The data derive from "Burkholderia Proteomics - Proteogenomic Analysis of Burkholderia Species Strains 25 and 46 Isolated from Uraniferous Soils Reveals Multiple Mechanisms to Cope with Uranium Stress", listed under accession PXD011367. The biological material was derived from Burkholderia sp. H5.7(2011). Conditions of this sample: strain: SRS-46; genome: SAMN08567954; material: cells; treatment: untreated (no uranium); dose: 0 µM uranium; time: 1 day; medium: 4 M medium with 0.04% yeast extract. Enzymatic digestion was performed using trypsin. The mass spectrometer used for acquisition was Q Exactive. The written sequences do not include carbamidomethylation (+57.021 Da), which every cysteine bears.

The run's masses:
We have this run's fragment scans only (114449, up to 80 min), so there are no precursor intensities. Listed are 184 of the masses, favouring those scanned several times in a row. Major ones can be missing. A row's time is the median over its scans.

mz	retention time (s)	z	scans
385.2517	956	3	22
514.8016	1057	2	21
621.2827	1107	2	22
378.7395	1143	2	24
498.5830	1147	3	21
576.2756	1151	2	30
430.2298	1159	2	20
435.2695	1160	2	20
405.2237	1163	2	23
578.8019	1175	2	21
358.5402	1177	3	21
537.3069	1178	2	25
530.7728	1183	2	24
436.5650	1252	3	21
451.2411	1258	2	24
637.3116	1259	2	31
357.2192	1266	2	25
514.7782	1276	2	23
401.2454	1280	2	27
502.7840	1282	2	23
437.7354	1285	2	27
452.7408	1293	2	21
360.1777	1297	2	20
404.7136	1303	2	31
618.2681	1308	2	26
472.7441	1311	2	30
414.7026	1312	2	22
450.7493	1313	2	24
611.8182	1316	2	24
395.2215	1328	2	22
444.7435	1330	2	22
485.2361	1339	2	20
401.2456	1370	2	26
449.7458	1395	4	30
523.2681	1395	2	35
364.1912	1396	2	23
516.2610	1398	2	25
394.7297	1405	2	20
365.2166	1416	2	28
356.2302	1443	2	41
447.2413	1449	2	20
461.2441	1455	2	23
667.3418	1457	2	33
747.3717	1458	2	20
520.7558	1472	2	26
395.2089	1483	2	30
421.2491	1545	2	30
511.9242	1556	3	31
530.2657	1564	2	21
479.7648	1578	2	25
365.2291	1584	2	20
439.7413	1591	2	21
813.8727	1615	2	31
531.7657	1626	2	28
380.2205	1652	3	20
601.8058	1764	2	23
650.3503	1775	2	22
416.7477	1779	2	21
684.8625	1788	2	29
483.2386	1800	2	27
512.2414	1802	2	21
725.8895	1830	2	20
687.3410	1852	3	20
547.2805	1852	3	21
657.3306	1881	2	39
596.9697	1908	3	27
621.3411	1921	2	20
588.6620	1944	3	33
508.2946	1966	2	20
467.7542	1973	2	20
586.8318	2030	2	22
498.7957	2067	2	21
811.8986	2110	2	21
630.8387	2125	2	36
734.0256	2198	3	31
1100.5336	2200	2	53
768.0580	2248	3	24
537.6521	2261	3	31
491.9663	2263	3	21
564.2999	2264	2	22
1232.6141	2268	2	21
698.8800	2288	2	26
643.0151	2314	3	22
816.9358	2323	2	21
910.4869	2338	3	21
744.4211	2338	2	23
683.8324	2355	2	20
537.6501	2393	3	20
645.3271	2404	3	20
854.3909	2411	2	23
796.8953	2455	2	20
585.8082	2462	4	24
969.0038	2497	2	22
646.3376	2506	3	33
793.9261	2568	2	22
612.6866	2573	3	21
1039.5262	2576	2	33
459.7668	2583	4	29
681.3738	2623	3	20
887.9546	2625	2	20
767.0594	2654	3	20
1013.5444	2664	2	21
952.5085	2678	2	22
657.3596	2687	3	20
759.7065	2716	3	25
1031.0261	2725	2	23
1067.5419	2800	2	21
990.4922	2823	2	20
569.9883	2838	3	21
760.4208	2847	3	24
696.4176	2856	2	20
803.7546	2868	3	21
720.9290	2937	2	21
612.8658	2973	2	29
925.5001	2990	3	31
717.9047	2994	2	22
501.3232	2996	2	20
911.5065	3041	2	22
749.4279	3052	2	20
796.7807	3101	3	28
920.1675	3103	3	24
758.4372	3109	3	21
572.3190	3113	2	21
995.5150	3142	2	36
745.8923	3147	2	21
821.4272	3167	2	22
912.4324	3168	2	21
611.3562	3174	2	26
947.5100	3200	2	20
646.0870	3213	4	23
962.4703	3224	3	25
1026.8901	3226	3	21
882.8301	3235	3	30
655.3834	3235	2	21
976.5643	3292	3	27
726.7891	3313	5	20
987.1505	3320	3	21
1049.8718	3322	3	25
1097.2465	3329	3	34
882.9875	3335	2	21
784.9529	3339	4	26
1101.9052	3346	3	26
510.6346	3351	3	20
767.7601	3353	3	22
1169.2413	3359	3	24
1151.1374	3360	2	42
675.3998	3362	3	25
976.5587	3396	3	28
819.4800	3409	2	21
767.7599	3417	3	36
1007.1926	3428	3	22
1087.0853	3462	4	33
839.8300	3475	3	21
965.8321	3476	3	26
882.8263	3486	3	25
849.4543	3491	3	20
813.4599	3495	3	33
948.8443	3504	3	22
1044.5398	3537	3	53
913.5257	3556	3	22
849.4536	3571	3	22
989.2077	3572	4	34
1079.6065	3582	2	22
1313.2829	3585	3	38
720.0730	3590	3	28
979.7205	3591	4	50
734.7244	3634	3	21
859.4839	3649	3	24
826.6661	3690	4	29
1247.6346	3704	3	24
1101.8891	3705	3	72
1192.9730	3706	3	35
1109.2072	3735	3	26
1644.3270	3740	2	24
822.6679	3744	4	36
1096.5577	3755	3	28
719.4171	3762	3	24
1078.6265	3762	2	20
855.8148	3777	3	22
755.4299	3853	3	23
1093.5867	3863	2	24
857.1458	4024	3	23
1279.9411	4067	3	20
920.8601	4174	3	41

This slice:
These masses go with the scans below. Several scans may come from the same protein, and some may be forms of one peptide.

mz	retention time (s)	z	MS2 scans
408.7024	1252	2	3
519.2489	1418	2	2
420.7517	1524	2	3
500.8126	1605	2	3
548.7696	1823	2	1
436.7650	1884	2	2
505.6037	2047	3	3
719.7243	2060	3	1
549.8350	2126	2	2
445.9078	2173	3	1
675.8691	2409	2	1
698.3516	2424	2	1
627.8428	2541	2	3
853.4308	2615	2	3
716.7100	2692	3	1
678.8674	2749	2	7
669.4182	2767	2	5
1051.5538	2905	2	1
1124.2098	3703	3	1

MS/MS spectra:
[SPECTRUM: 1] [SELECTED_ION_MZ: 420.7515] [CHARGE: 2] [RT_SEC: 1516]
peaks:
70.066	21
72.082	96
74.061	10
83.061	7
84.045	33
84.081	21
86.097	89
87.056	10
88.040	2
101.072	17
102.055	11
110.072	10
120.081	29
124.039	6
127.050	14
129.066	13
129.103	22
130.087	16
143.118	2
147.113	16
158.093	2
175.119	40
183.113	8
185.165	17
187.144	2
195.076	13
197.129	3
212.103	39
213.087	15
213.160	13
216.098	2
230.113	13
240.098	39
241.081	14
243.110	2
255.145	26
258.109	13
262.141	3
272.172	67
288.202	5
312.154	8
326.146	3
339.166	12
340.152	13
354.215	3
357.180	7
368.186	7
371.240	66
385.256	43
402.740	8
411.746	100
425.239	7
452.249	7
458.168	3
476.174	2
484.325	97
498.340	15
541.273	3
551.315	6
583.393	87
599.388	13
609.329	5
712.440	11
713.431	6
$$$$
Proposed sequence: QEVIVPR (99%)
Interpreted peaks: 70.066 is Imm-P; 72.082 is Imm-V; 84.045 is Imm-E-H2O; 86.097 is Imm-L/I; 101.072 is a1; 102.055 is Imm-E; 158.093 is y1-NH3; 175.119 is y1; 185.165 is int VI-CO; 197.129 is int VP; 213.160 is int VI; 230.113 is a2; 240.098 is b2-H2O; 241.081 is b2-NH3; 255.145 is y2-NH3; 258.109 is b2; 272.172 is y2; 339.166 is b3-H2O; 340.152 is b3-NH3; 354.215 is y3-NH3; 357.180 is b3; 371.240 is y3; 411.746 is parent-H2O^2+; 452.249 is b4-H2O; 484.325 is y4; 551.315 is b5-H2O; 583.393 is y5; 712.440 is y6
Probable second peptide in the scan: AGNTLPIR/2 at m/z 421.25, with 129.066 is b2; 243.110 is b3; 288.202 is y2; 385.256 is y3; 498.340 is y4; 599.388 is y5; 713.431 is y6

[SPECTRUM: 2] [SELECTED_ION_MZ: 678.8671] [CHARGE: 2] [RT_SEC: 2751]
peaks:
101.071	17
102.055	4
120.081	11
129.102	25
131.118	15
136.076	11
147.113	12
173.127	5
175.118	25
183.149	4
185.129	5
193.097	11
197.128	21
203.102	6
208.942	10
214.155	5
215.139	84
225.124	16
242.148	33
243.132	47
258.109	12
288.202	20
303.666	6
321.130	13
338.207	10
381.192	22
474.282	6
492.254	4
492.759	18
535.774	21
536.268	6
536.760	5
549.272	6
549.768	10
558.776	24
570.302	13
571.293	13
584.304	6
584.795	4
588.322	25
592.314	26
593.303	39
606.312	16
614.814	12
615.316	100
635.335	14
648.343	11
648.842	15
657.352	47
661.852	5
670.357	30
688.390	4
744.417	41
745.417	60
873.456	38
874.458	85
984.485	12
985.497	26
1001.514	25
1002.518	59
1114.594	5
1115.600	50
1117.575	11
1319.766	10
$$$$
Proposed sequence: EILQEGVNWLR (99%)
Interpreted peaks: 101.071 is Imm-Q; 102.055 is a1; 175.118 is y1; 215.139 is a2; 225.124 is b2-H2O; 243.132 is b2; 288.202 is y2; 338.207 is b3-H2O; 474.282 is y3; 492.254 is y8-H2O^2+; 571.293 is y4-NH3; 588.322 is y4; 670.357 is parent-NH3^2+; 744.417 is y6; 873.456 is y7; 984.485 is y8-NH3; 1001.514 is y8; 1114.594 is y9

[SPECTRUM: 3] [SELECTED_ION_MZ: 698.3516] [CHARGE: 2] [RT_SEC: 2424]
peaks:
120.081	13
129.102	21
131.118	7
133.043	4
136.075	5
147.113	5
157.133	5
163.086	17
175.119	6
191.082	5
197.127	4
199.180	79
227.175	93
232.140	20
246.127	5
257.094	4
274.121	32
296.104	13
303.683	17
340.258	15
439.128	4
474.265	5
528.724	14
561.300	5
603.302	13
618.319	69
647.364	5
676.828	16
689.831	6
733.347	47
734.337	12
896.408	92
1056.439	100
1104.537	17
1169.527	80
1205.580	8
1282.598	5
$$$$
Proposed sequence: ILLCYDGSLEGR (99%)
Interpreted peaks: 133.043 is Imm-C(cam); 136.075 is Imm-Y; 175.119 is y1; 199.180 is a2; 227.175 is b2; 232.140 is y2; 246.127 is int LC-CO; 274.121 is int LC; 340.258 is b3; 439.128 is int CYD; 474.265 is y4; 528.724 is y9^2+; 561.300 is y5; 618.319 is y6; 689.831 is parent-NH3^2+; 733.347 is y7; 896.408 is y8; 1056.439 is y9; 1169.527 is y10; 1282.598 is y11

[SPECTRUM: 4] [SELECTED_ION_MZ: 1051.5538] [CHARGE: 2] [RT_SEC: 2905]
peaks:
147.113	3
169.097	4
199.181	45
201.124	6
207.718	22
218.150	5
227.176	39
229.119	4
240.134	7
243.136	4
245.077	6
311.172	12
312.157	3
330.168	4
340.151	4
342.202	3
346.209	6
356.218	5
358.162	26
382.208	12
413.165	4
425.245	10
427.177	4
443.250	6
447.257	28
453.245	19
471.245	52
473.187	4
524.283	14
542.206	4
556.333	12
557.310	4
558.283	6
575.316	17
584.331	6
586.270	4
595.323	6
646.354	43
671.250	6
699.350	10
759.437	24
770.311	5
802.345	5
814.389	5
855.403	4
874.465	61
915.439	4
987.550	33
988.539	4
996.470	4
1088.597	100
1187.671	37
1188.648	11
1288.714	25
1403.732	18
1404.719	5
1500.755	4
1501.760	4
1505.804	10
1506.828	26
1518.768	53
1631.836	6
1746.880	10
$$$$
Proposed sequence: LLEDIDDTVTIDIAQTQAK (99%)
Interpreted peaks: 147.113 is y1; 199.181 is a2; 201.124 is y2-NH3; 218.150 is y2; 227.176 is b2; 229.119 is int DI; 243.136 is int LE; 245.077 is int ED; 312.157 is int TID-H2O; 330.168 is int TID; 340.151 is int LED-H2O; 342.202 is int IDI; 346.209 is y3; 356.218 is b3; 358.162 is int LED; 443.250 is a4; 447.257 is y4; 471.245 is b4; 473.187 is int EDID; 556.333 is a5; 557.310 is y5-H2O; 575.316 is y5; 584.331 is b5; 646.354 is y6; 759.437 is y7; 814.389 is b7; 874.465 is y8; 915.439 is b8; 987.550 is y9; 1088.597 is y10; 1187.671 is y11; 1288.714 is y12; 1403.732 is y13; 1500.755 is y14-H2O; 1501.760 is y14-H2O 13C; 1518.768 is y14; 1746.880 is y16

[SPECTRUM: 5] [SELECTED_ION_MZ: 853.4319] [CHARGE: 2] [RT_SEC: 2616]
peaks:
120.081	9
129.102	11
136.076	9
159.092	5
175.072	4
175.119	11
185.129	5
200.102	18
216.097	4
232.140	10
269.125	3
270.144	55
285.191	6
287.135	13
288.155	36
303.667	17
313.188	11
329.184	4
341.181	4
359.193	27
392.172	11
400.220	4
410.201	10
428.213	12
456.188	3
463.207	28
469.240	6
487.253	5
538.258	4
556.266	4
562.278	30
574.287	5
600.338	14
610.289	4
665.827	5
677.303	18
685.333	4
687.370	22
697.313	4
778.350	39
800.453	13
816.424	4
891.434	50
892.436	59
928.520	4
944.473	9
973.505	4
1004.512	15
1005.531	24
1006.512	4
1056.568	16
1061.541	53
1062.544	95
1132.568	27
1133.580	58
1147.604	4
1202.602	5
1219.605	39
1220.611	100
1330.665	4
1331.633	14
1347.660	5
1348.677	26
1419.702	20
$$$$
Proposed sequence: SSIAQSAGLLTDVACGR (99%)
Interpreted peaks: 175.072 is b2; 175.119 is y1; 185.129 is int IA; 200.102 is int AQ; 216.097 is int QS; 232.140 is y2; 269.125 is int AQS-H2O; 270.144 is b3-H2O; 287.135 is int AQS; 288.155 is b3; 313.188 is int IAQ; 329.184 is int SAGL; 341.181 is b4-H2O; 359.193 is b4; 392.172 is y3; 400.220 is int SIAQ; 463.207 is y4; 469.240 is b5-H2O; 487.253 is b5; 556.266 is b6-H2O; 562.278 is y5; 574.287 is b6; 665.827 is y13-NH3^2+; 677.303 is y6; 778.350 is y7; 891.434 is y8; 928.520 is b10; 1004.512 is y9; 1061.541 is y10; 1132.568 is y11; 1219.605 is y12; 1347.660 is y13

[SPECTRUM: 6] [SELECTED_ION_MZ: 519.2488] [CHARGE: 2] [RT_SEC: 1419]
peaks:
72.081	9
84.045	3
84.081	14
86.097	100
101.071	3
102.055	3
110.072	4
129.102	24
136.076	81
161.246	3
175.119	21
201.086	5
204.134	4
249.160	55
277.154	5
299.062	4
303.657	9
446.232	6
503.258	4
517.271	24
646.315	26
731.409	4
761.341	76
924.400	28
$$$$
Proposed sequence: IYDEAAAER (99%)
Interpreted peaks: 84.045 is Imm-E-H2O; 86.097 is Imm-L/I; 102.055 is Imm-E; 136.076 is Imm-Y; 175.119 is y1; 201.086 is int EA; 249.160 is a2; 277.154 is b2; 446.232 is y4; 517.271 is y5; 646.315 is y6; 761.341 is y7; 924.400 is y8

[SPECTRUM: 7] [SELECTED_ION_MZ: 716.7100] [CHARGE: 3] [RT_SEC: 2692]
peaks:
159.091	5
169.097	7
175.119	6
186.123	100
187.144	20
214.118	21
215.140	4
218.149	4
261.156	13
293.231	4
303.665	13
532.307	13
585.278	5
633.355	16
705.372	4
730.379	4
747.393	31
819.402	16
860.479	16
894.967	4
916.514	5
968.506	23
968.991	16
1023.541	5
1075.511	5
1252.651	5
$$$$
Proposed sequence: NVFDGHKVDLYINTGTLGGK (90%)
Interpreted peaks: 186.123 is a2; 187.144 is int TL-CO; 214.118 is b2; 215.140 is int TL; 261.156 is y3; 532.307 is y6; 633.355 is y7; 730.379 is y8-NH3; 747.393 is y8; 860.479 is y9; 1023.541 is y10

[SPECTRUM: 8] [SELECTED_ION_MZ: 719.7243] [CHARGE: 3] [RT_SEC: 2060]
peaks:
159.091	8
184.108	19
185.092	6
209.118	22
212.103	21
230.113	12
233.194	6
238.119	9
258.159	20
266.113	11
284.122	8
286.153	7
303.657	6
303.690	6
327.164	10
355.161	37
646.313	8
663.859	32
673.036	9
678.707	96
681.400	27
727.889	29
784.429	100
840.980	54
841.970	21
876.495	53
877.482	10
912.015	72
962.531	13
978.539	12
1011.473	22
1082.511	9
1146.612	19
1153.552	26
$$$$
Proposed sequence: unassigned

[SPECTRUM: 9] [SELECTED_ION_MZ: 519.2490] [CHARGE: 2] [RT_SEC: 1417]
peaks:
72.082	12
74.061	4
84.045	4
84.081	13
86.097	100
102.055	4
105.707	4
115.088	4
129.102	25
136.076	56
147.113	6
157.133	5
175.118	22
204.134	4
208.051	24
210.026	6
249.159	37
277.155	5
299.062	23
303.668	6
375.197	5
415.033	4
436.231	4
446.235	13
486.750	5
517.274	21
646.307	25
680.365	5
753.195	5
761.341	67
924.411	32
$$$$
Same precursor as scan 6 and at about the same time. Recurring here: that scan's b2, y1, y4, y5, y6, y7 and y8.
Proposed sequence: IYDEAAAER (99%)
Interpreted peaks: 84.045 is Imm-E-H2O; 86.097 is Imm-L/I; 102.055 is Imm-E; 136.076 is Imm-Y; 175.118 is y1; 249.159 is a2; 277.155 is b2; 375.197 is y3; 446.235 is y4; 517.274 is y5; 646.307 is y6; 761.341 is y7; 924.411 is y8

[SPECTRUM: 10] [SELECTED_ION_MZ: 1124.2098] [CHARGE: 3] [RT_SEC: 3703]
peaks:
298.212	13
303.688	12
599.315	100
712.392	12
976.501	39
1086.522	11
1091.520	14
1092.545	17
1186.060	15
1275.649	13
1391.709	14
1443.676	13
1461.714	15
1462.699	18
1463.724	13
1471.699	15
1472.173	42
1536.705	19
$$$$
Proposed sequence: unidentified

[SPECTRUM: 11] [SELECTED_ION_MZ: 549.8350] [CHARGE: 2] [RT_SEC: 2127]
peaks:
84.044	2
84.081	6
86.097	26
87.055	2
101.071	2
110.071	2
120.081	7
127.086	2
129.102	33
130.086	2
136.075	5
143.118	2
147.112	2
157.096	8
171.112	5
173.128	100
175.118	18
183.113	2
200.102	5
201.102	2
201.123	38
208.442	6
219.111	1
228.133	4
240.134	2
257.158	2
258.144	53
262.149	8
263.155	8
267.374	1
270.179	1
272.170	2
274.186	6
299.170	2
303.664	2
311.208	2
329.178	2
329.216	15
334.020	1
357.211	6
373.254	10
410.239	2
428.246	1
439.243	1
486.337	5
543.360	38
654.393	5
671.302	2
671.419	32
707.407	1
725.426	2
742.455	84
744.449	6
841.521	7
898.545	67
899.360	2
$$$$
Proposed sequence: SLGVAQGIVVR (99%)
Interpreted peaks: 84.044 is Imm-Q-NH3; 86.097 is Imm-L/I; 101.071 is Imm-Q; 129.102 is int GV-CO; 143.118 is int LG-CO; 157.096 is int GV; 171.112 is int LG; 173.128 is a2; 175.118 is y1; 183.113 is b2-H2O; 200.102 is int AQ; 201.123 is b2; 228.133 is int GVA; 240.134 is b3-H2O; 257.158 is y2-NH3; 258.144 is b3; 270.179 is int LGV; 274.186 is y2; 299.170 is int VAQ; 329.216 is a4; 357.211 is b4; 373.254 is y3; 410.239 is b5-H2O; 428.246 is b5; 486.337 is y4; 543.360 is y5; 654.393 is y6-NH3; 671.419 is y6; 725.426 is y7-NH3; 742.455 is y7; 841.521 is y8; 898.545 is y9

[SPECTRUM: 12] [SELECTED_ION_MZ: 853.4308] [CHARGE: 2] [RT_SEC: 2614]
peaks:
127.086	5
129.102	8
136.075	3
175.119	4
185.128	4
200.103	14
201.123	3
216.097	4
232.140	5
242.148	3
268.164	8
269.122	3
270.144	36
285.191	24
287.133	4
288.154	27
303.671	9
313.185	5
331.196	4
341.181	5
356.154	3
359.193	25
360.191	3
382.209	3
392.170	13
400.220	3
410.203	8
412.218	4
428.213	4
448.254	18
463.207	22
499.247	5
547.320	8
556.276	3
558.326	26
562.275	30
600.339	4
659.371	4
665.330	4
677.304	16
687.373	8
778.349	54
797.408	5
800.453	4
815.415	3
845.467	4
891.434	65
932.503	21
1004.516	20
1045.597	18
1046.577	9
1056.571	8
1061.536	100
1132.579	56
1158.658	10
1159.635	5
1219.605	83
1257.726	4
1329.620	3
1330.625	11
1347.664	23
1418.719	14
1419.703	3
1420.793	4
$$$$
The same precursor as scan 5 and at about the same time. The peaks in common include that scan's y6, y7, y8, y9, y10, y11, y12 and y13.
Proposed sequence: SSIAQSAGLLTDVACGR (99%)
Interpreted peaks: 175.119 is y1; 185.128 is int IA; 200.103 is int AQ; 201.123 is int SI; 216.097 is int QS; 232.140 is y2; 242.148 is int AGL; 269.122 is int AQS-H2O; 270.144 is b3-H2O; 287.133 is int AQS; 288.154 is b3; 313.185 is int IAQ; 331.196 is a4; 341.181 is b4-H2O; 359.193 is b4; 392.170 is y3; 400.220 is int SIAQ; 463.207 is y4; 556.276 is b6-H2O; 562.275 is y5; 665.330 is y13-H2O^2+; 677.304 is y6; 778.349 is y7; 797.408 is b9-H2O; 891.434 is y8; 1004.516 is y9; 1061.536 is y10; 1132.579 is y11; 1219.605 is y12; 1347.664 is y13

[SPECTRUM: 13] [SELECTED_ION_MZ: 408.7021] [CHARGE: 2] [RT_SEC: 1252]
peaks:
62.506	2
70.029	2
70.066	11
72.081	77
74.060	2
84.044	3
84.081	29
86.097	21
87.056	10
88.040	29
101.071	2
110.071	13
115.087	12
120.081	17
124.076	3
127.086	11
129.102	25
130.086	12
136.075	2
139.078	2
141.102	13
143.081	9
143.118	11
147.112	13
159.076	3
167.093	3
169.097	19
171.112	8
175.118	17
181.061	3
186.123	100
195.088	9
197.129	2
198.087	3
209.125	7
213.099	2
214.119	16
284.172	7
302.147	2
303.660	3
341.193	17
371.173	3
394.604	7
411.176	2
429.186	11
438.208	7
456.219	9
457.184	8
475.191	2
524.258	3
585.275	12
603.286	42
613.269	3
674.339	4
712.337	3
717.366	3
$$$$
Proposed sequence: NVFDGHK (90%)
Interpreted peaks: 72.081 is Imm-V; 84.081 is Imm-K-NH3; 87.056 is a1; 88.040 is Imm-D; 110.071 is Imm-H; 120.081 is Imm-F; 129.102 is y1-H2O; 130.086 is y1-NH3; 147.112 is y1; 167.093 is int GH-CO; 186.123 is a2; 195.088 is int GH; 214.119 is b2; 284.172 is y2; 302.147 is y5^2+; 341.193 is y3; 438.208 is y4-H2O; 456.219 is y4; 457.184 is int FDGH; 585.275 is y5-H2O; 603.286 is y5

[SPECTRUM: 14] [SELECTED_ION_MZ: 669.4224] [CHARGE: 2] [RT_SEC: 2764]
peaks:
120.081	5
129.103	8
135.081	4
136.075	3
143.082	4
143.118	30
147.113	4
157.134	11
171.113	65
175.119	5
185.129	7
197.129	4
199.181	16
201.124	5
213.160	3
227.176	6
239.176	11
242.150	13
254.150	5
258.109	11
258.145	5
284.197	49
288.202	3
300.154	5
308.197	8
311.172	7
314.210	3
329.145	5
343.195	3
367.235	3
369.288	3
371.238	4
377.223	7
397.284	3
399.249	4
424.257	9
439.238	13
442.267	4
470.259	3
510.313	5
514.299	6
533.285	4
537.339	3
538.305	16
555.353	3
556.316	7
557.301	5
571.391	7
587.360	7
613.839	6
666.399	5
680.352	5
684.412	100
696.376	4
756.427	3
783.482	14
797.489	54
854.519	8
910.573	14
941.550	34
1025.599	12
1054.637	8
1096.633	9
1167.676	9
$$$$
Proposed sequence: AVLISAVPPIMVK (90%)
Interpreted peaks: 129.103 is y1-H2O; 143.118 is a2; 147.113 is y1; 171.113 is b2; 197.129 is int VP; 199.181 is int LI-CO; 201.124 is int IS; 213.160 is int VL; 227.176 is int LI; 258.145 is int SAV; 284.197 is b3; 308.197 is int PPI; 314.210 is int LIS; 369.288 is a4; 377.223 is y3; 397.284 is b4; 439.238 is int PPIM; 537.339 is b6-H2O; 538.305 is int PPIMV; 555.353 is b6; 587.360 is y5; 684.412 is y6; 783.482 is y7; 854.519 is y8; 941.550 is y9; 1054.637 is y10

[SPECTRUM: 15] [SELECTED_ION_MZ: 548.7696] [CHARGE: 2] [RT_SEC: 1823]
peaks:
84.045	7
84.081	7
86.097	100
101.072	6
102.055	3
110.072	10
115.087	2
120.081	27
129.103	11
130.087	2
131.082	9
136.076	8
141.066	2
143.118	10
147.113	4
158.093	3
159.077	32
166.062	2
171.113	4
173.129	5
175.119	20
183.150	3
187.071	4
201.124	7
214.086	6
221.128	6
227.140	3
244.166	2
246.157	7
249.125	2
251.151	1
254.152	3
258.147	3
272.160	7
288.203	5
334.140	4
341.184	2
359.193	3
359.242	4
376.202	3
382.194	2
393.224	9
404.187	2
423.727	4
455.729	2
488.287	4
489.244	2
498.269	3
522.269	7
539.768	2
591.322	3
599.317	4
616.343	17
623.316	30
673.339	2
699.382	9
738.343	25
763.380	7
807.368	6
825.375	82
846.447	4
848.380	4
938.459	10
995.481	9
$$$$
Proposed sequence: TGLSDTEFAR (99%)
Interpreted peaks: 84.045 is Imm-E-H2O; 86.097 is Imm-L/I; 102.055 is Imm-E; 120.081 is Imm-F; 131.082 is a2; 141.066 is b2-H2O; 143.118 is int GL-CO; 158.093 is y1-NH3; 159.077 is b2; 171.113 is int GL; 173.129 is int LS-CO; 175.119 is y1; 201.124 is int LS; 244.166 is a3; 246.157 is y2; 254.152 is b3-H2O; 258.147 is int GLS; 272.160 is b3; 341.184 is b4-H2O; 359.193 is b4; 376.202 is y3-NH3; 393.224 is y3; 404.187 is y7-H2O^2+; 489.244 is y9-H2O^2+; 522.269 is y4; 539.768 is parent-H2O^2+; 623.316 is y5; 738.343 is y6; 807.368 is y7-H2O; 825.375 is y7; 938.459 is y8; 995.481 is y9
Probable second peptide in the scan: DAFM(+15.99)QEIAR/2 at m/z 548.76, with 187.071 is b2; 334.140 is b3; 359.242 is y3; 488.287 is y4; 616.343 is y5; 763.380 is y6

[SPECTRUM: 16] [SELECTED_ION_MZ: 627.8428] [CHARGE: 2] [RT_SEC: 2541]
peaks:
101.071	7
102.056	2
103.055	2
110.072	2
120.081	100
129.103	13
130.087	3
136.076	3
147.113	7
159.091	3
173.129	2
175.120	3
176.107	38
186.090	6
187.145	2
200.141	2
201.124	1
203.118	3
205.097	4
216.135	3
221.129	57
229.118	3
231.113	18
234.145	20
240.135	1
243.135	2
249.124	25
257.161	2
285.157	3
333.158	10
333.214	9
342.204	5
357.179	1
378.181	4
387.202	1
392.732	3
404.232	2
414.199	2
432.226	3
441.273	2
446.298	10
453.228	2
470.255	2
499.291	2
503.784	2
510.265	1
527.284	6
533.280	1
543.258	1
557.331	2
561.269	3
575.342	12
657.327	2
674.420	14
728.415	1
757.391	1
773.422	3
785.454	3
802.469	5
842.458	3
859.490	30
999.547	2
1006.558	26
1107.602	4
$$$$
Proposed sequence: FTFGQVELVSK (99%)
Interpreted peaks: 101.071 is Imm-Q; 102.056 is Imm-E; 120.081 is Imm-F; 129.103 is y1-H2O; 130.087 is y1-NH3; 147.113 is y1; 201.124 is int VE-CO; 205.097 is int FG; 216.135 is y2-H2O; 221.129 is a2; 229.118 is int VE; 231.113 is b2-H2O; 234.145 is y2; 243.135 is int EL; 249.124 is b2; 285.157 is int GQV; 333.158 is int FGQ; 333.214 is y3; 342.204 is int VEL; 357.179 is int QVE; 378.181 is b3-H2O; 392.732 is y7-H2O^2+; 414.199 is int GQVE; 432.226 is int FGQV; 441.273 is int VELV; 446.298 is y4; 503.784 is y9^2+; 557.331 is y5-H2O; 575.342 is y5; 802.469 is y7; 842.458 is y8-NH3; 859.490 is y8; 1006.558 is y9; 1107.602 is y10

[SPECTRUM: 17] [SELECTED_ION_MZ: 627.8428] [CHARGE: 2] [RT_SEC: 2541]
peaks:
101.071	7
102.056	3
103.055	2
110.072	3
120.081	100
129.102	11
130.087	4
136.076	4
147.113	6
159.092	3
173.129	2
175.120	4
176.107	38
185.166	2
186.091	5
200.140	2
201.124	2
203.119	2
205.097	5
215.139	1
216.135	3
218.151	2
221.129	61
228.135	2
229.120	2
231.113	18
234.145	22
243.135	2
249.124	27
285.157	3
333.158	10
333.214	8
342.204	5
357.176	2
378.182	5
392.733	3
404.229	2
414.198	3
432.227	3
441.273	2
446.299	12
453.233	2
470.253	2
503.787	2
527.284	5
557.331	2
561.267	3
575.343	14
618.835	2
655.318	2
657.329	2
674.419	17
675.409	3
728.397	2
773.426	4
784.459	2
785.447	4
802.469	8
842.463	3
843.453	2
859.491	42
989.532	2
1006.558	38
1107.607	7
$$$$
The same precursor as scan 16 and at about the same time. Shared peaks include scan 16's y3, y4, y5, y7, y8, y9, y9^2+ and y10.
Proposed sequence: FTFGQVELVSK (99%)
Interpreted peaks: 101.071 is Imm-Q; 102.056 is Imm-E; 120.081 is Imm-F; 129.102 is y1-H2O; 130.087 is y1-NH3; 147.113 is y1; 200.140 is int QV-CO; 201.124 is int VE-CO; 205.097 is int FG; 215.139 is int EL-CO; 216.135 is y2-H2O; 221.129 is a2; 228.135 is int QV; 229.120 is int VE; 231.113 is b2-H2O; 234.145 is y2; 243.135 is int EL; 249.124 is b2; 285.157 is int GQV; 333.158 is int FGQ; 333.214 is y3; 342.204 is int VEL; 357.176 is int QVE; 378.182 is b3-H2O; 392.733 is y7-H2O^2+; 414.198 is int GQVE; 432.227 is int FGQV; 441.273 is int VELV; 446.299 is y4; 503.787 is y9^2+; 557.331 is y5-H2O; 575.343 is y5; 618.835 is parent-H2O^2+; 784.459 is y7-H2O; 785.447 is y7-NH3; 802.469 is y7; 842.463 is y8-NH3; 859.491 is y8; 989.532 is y9-NH3; 1006.558 is y9; 1107.607 is y10

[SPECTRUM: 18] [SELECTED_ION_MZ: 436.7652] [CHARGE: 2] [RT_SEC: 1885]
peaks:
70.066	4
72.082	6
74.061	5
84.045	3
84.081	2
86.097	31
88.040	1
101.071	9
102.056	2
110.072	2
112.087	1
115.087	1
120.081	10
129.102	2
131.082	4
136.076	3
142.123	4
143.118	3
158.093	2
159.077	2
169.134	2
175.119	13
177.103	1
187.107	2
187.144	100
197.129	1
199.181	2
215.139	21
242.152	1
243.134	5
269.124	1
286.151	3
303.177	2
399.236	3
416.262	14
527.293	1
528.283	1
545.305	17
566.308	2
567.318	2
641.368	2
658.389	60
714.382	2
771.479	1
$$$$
Proposed sequence: TILELQR (95%)
Interpreted peaks: 74.061 is a1; 84.045 is Imm-E-H2O; 86.097 is Imm-L/I; 101.071 is Imm-Q; 102.056 is Imm-E; 112.087 is Imm-R-NH3; 158.093 is y1-NH3; 175.119 is y1; 187.144 is a2; 197.129 is b2-H2O; 215.139 is b2; 242.152 is int LQ; 243.134 is int LE; 286.151 is y2-NH3; 303.177 is y2; 399.236 is y3-NH3; 416.262 is y3; 527.293 is y4-H2O; 528.283 is y4-NH3; 545.305 is y4; 641.368 is y5-NH3; 658.389 is y5; 771.479 is y6

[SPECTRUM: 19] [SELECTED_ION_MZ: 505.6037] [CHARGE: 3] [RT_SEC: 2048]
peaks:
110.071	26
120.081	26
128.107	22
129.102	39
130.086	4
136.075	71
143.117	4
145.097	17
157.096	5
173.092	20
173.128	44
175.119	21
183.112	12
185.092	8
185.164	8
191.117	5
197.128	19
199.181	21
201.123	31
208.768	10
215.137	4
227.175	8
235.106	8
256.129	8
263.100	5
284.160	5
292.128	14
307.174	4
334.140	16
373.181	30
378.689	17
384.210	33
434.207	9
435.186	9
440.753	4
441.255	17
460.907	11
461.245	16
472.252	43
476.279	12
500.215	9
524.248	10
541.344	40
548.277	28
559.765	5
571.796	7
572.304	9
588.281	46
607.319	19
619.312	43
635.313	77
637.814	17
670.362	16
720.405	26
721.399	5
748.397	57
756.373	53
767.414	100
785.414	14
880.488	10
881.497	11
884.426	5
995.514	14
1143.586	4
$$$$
Proposed sequence: VTTAFDLPGHTTVR (99%)
Interpreted peaks: 110.071 is Imm-H; 120.081 is Imm-F; 173.128 is a2; 175.119 is y1; 183.112 is b2-H2O; 201.123 is b2; 284.160 is b3-H2O; 307.174 is y5^2+; 334.140 is int AFD; 384.210 is y7^2+; 435.186 is int TAFD; 440.753 is y8^2+; 476.279 is y4; 571.796 is y10^2+; 607.319 is y11^2+; 670.362 is y6; 767.414 is y7; 880.488 is y8; 881.497 is y8 13C; 995.514 is y9

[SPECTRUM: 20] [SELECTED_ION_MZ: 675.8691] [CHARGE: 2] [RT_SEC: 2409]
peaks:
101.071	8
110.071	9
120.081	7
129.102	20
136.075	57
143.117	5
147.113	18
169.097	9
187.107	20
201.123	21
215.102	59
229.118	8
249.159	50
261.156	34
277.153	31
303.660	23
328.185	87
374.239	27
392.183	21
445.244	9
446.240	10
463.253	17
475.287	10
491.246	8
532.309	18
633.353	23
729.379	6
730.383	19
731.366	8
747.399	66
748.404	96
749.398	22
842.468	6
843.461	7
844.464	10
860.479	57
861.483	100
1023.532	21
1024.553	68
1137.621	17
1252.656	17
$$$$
Against scan 7, the neutral mass is about 797.38 Da lighter. Shared peaks include scan 7's y3, y6, y7, y8, y9 and y10.
Proposed sequence: VDLYINTGTLGGK (99%)
Interpreted peaks: 129.102 is y1-H2O; 136.075 is Imm-Y; 147.113 is y1; 187.107 is a2; 201.123 is int DL-CO; 215.102 is b2; 229.118 is int DL; 249.159 is int LY-CO; 261.156 is y3; 277.153 is int LY; 328.185 is b3; 374.239 is y4; 392.183 is int DLY; 463.253 is a4; 475.287 is y5; 491.246 is b4; 532.309 is y6; 633.353 is y7; 729.379 is y8-H2O; 747.399 is y8; 842.468 is y9-H2O; 843.461 is y9-NH3; 860.479 is y9; 1023.532 is y10

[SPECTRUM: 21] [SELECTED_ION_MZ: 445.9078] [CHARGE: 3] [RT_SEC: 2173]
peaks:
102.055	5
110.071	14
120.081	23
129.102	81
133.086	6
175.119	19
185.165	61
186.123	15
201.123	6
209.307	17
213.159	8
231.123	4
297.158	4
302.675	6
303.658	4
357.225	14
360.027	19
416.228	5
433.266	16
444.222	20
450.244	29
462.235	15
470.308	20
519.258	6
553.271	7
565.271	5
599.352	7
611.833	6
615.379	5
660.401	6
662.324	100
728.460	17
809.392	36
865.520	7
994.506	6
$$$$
Proposed sequence: LVEGKFPDFQR (99%)
Interpreted peaks: 102.055 is Imm-E; 120.081 is Imm-F; 175.119 is y1; 185.165 is a2; 186.123 is int GK; 213.159 is b2; 450.244 is y3; 462.235 is int EGKF; 553.271 is y9-H2O^2+; 565.271 is y4; 662.324 is y5; 809.392 is y6; 994.506 is y8

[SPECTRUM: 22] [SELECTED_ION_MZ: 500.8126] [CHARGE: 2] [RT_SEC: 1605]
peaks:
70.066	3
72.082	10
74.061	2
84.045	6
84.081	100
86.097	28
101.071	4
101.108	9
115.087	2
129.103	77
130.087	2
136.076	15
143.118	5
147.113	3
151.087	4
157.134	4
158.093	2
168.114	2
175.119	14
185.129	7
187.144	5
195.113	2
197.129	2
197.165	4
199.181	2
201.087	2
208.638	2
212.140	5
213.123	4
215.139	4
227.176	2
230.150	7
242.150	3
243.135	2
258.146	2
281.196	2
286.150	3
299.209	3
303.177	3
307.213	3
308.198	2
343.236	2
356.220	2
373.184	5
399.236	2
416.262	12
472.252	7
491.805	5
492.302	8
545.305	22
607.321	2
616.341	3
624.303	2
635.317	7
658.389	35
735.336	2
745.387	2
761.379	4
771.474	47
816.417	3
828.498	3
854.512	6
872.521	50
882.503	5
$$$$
Relative to scan 18, the neutral mass is about 128.09 Da heavier. Shared peaks include that scan's y1, y2, y3, y4, y5 and y6. Shifted by that mass: that scan's b2 to 343.236 (b3 here).
Proposed sequence: KTILELQR (99%)
Interpreted peaks: 74.061 is Imm-T; 84.045 is Imm-E-H2O; 84.081 is Imm-K-NH3; 86.097 is Imm-L/I; 101.071 is Imm-Q; 101.108 is a1; 158.093 is y1-NH3; 175.119 is y1; 187.144 is int TI-CO; 197.129 is int TI-H2O; 199.181 is int IL-CO; 212.140 is b2-H2O; 213.123 is b2-NH3; 215.139 is int TI; 227.176 is int IL; 230.150 is b2; 242.150 is int LQ; 243.135 is int LE; 286.150 is y2-NH3; 303.177 is y2; 343.236 is b3; 356.220 is int ILE; 399.236 is y3-NH3; 416.262 is y3; 491.805 is parent-H2O^2+; 492.302 is parent-NH3^2+; 545.305 is y4; 658.389 is y5; 771.474 is y6; 854.512 is y7-H2O; 872.521 is y7
Probable second peptide in the scan: RTDVYLQGEYQK/3 at m/z 500.59, with 147.113 is y1; 373.184 is b3; 472.252 is b4; 624.303 is y5; 635.317 is b5

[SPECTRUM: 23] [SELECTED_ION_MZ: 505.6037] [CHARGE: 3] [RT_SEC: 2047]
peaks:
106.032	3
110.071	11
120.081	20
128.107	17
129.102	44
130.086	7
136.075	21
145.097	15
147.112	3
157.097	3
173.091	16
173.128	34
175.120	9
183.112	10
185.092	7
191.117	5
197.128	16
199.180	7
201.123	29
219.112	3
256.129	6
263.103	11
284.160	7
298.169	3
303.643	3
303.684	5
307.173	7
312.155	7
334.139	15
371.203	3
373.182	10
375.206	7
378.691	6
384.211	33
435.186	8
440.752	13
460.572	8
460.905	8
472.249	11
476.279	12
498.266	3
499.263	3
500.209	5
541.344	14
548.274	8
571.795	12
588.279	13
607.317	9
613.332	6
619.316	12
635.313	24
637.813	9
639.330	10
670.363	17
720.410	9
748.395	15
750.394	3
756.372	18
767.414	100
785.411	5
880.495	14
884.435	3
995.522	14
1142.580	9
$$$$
The same precursor as scan 19 and at about the same time. The peaks in common include scan 19's y6, y7, y7^2+, y8, y8^2+, y9, y10^2+ and y11^2+.
Proposed sequence: VTTAFDLPGHTTVR (99%)
Interpreted peaks: 110.071 is Imm-H; 120.081 is Imm-F; 145.097 is int TA-CO; 173.091 is int TA; 173.128 is a2; 175.120 is y1; 183.112 is b2-H2O; 191.117 is int AF-CO; 201.123 is b2; 219.112 is int AF; 263.103 is int FD; 284.160 is b3-H2O; 298.169 is y5-H2O^2+; 307.173 is y5^2+; 334.139 is int AFD; 375.206 is y7-H2O^2+; 384.211 is y7^2+; 435.186 is int TAFD; 440.752 is y8^2+; 476.279 is y4; 498.266 is y9^2+; 571.795 is y10^2+; 607.317 is y11^2+; 613.332 is y5; 670.363 is y6; 748.395 is b7; 750.394 is y7-NH3; 767.414 is y7; 880.495 is y8; 884.435 is b9-H2O; 995.522 is y9; 1142.580 is y10

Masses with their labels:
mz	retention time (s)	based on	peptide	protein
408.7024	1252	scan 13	NVFDGHK	Uncharacterized protein (A0A1B4LKH5)
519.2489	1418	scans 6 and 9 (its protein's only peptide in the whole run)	IYDEAAAER	Transcriptional regulator (A0A1B4PXA1) (rests on one peptide)
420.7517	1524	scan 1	QEVIVPR	Beta sliding clamp (A0A2S8J4W5)
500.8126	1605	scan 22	KTILELQR	Beta sliding clamp (A0A2S8J4W5)
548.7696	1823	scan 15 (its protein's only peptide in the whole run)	TGLSDTEFAR	Succinyldiaminopimelate transaminase (A0AB73G114) (rests on one peptide)
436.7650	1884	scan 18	TILELQR	Beta sliding clamp (A0A2S8J4W5)
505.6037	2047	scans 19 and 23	VTTAFDLPGHTTVR	UPF0145 protein WT26_31910 (A0A1B4Q2G5)
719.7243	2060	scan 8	unlabelled	-
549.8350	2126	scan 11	SLGVAQGIVVR	UPF0145 protein WT26_31910 (A0A1B4Q2G5)
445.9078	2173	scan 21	LVEGKFPDFQR	Beta sliding clamp (A0A2S8J4W5)
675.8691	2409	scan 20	VDLYINTGTLGGK	Uncharacterized protein (A0A1B4LKH5)
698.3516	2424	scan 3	ILLCYDGSLEGR	Universal stress protein (A0A2S8IAN5)
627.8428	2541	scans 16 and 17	FTFGQVELVSK	Beta sliding clamp (A0A2S8J4W5)
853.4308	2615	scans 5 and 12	SSIAQSAGLLTDVACGR	Universal stress protein (A0A2S8IAN5)
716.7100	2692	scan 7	NVFDGHKVDLYINTGTLGGK	Uncharacterized protein (A0A1B4LKH5)
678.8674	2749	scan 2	EILQEGVNWLR	Universal stress protein (A0A2S8IAN5)
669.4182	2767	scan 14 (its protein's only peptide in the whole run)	AVLISAVPPIMVK	Alpha/beta hydrolase (A0A1B4PRS3) (rests on one peptide)
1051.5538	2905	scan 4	LLEDIDDTVTIDIAQTQAK	Beta sliding clamp (A0A2S8J4W5)
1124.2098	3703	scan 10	unlabelled	-

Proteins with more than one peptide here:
- Scans 1, 4, 16, 17, 18, 21 and 22: 6 peptides of Beta sliding clamp (C5615_00020, A0A2S8J4W5, Burkholderia cepacia). These scans cover residues 193-248 of its 368 residues.
- Scans 2, 3, 5 and 12: 3 peptides of Universal stress protein (C5615_31690, A0A2S8IAN5, Burkholderia cepacia). These scans cover residues 7-18, 45-61 and 68-78 of its 165 residues.
- Scans 7, 13 and 20: 3 peptides of Uncharacterized protein (WJ35_21705, A0A1B4LKH5, Burkholderia ubonensis). These scans cover residues 20-39 of its 59 residues.
- Scans 11, 19 and 23: 2 peptides of UPF0145 protein WT26_31910 (WT26_31910, A0A1B4Q2G5, Burkholderia cepacia). These scans cover residues 16-40 of its 121 residues.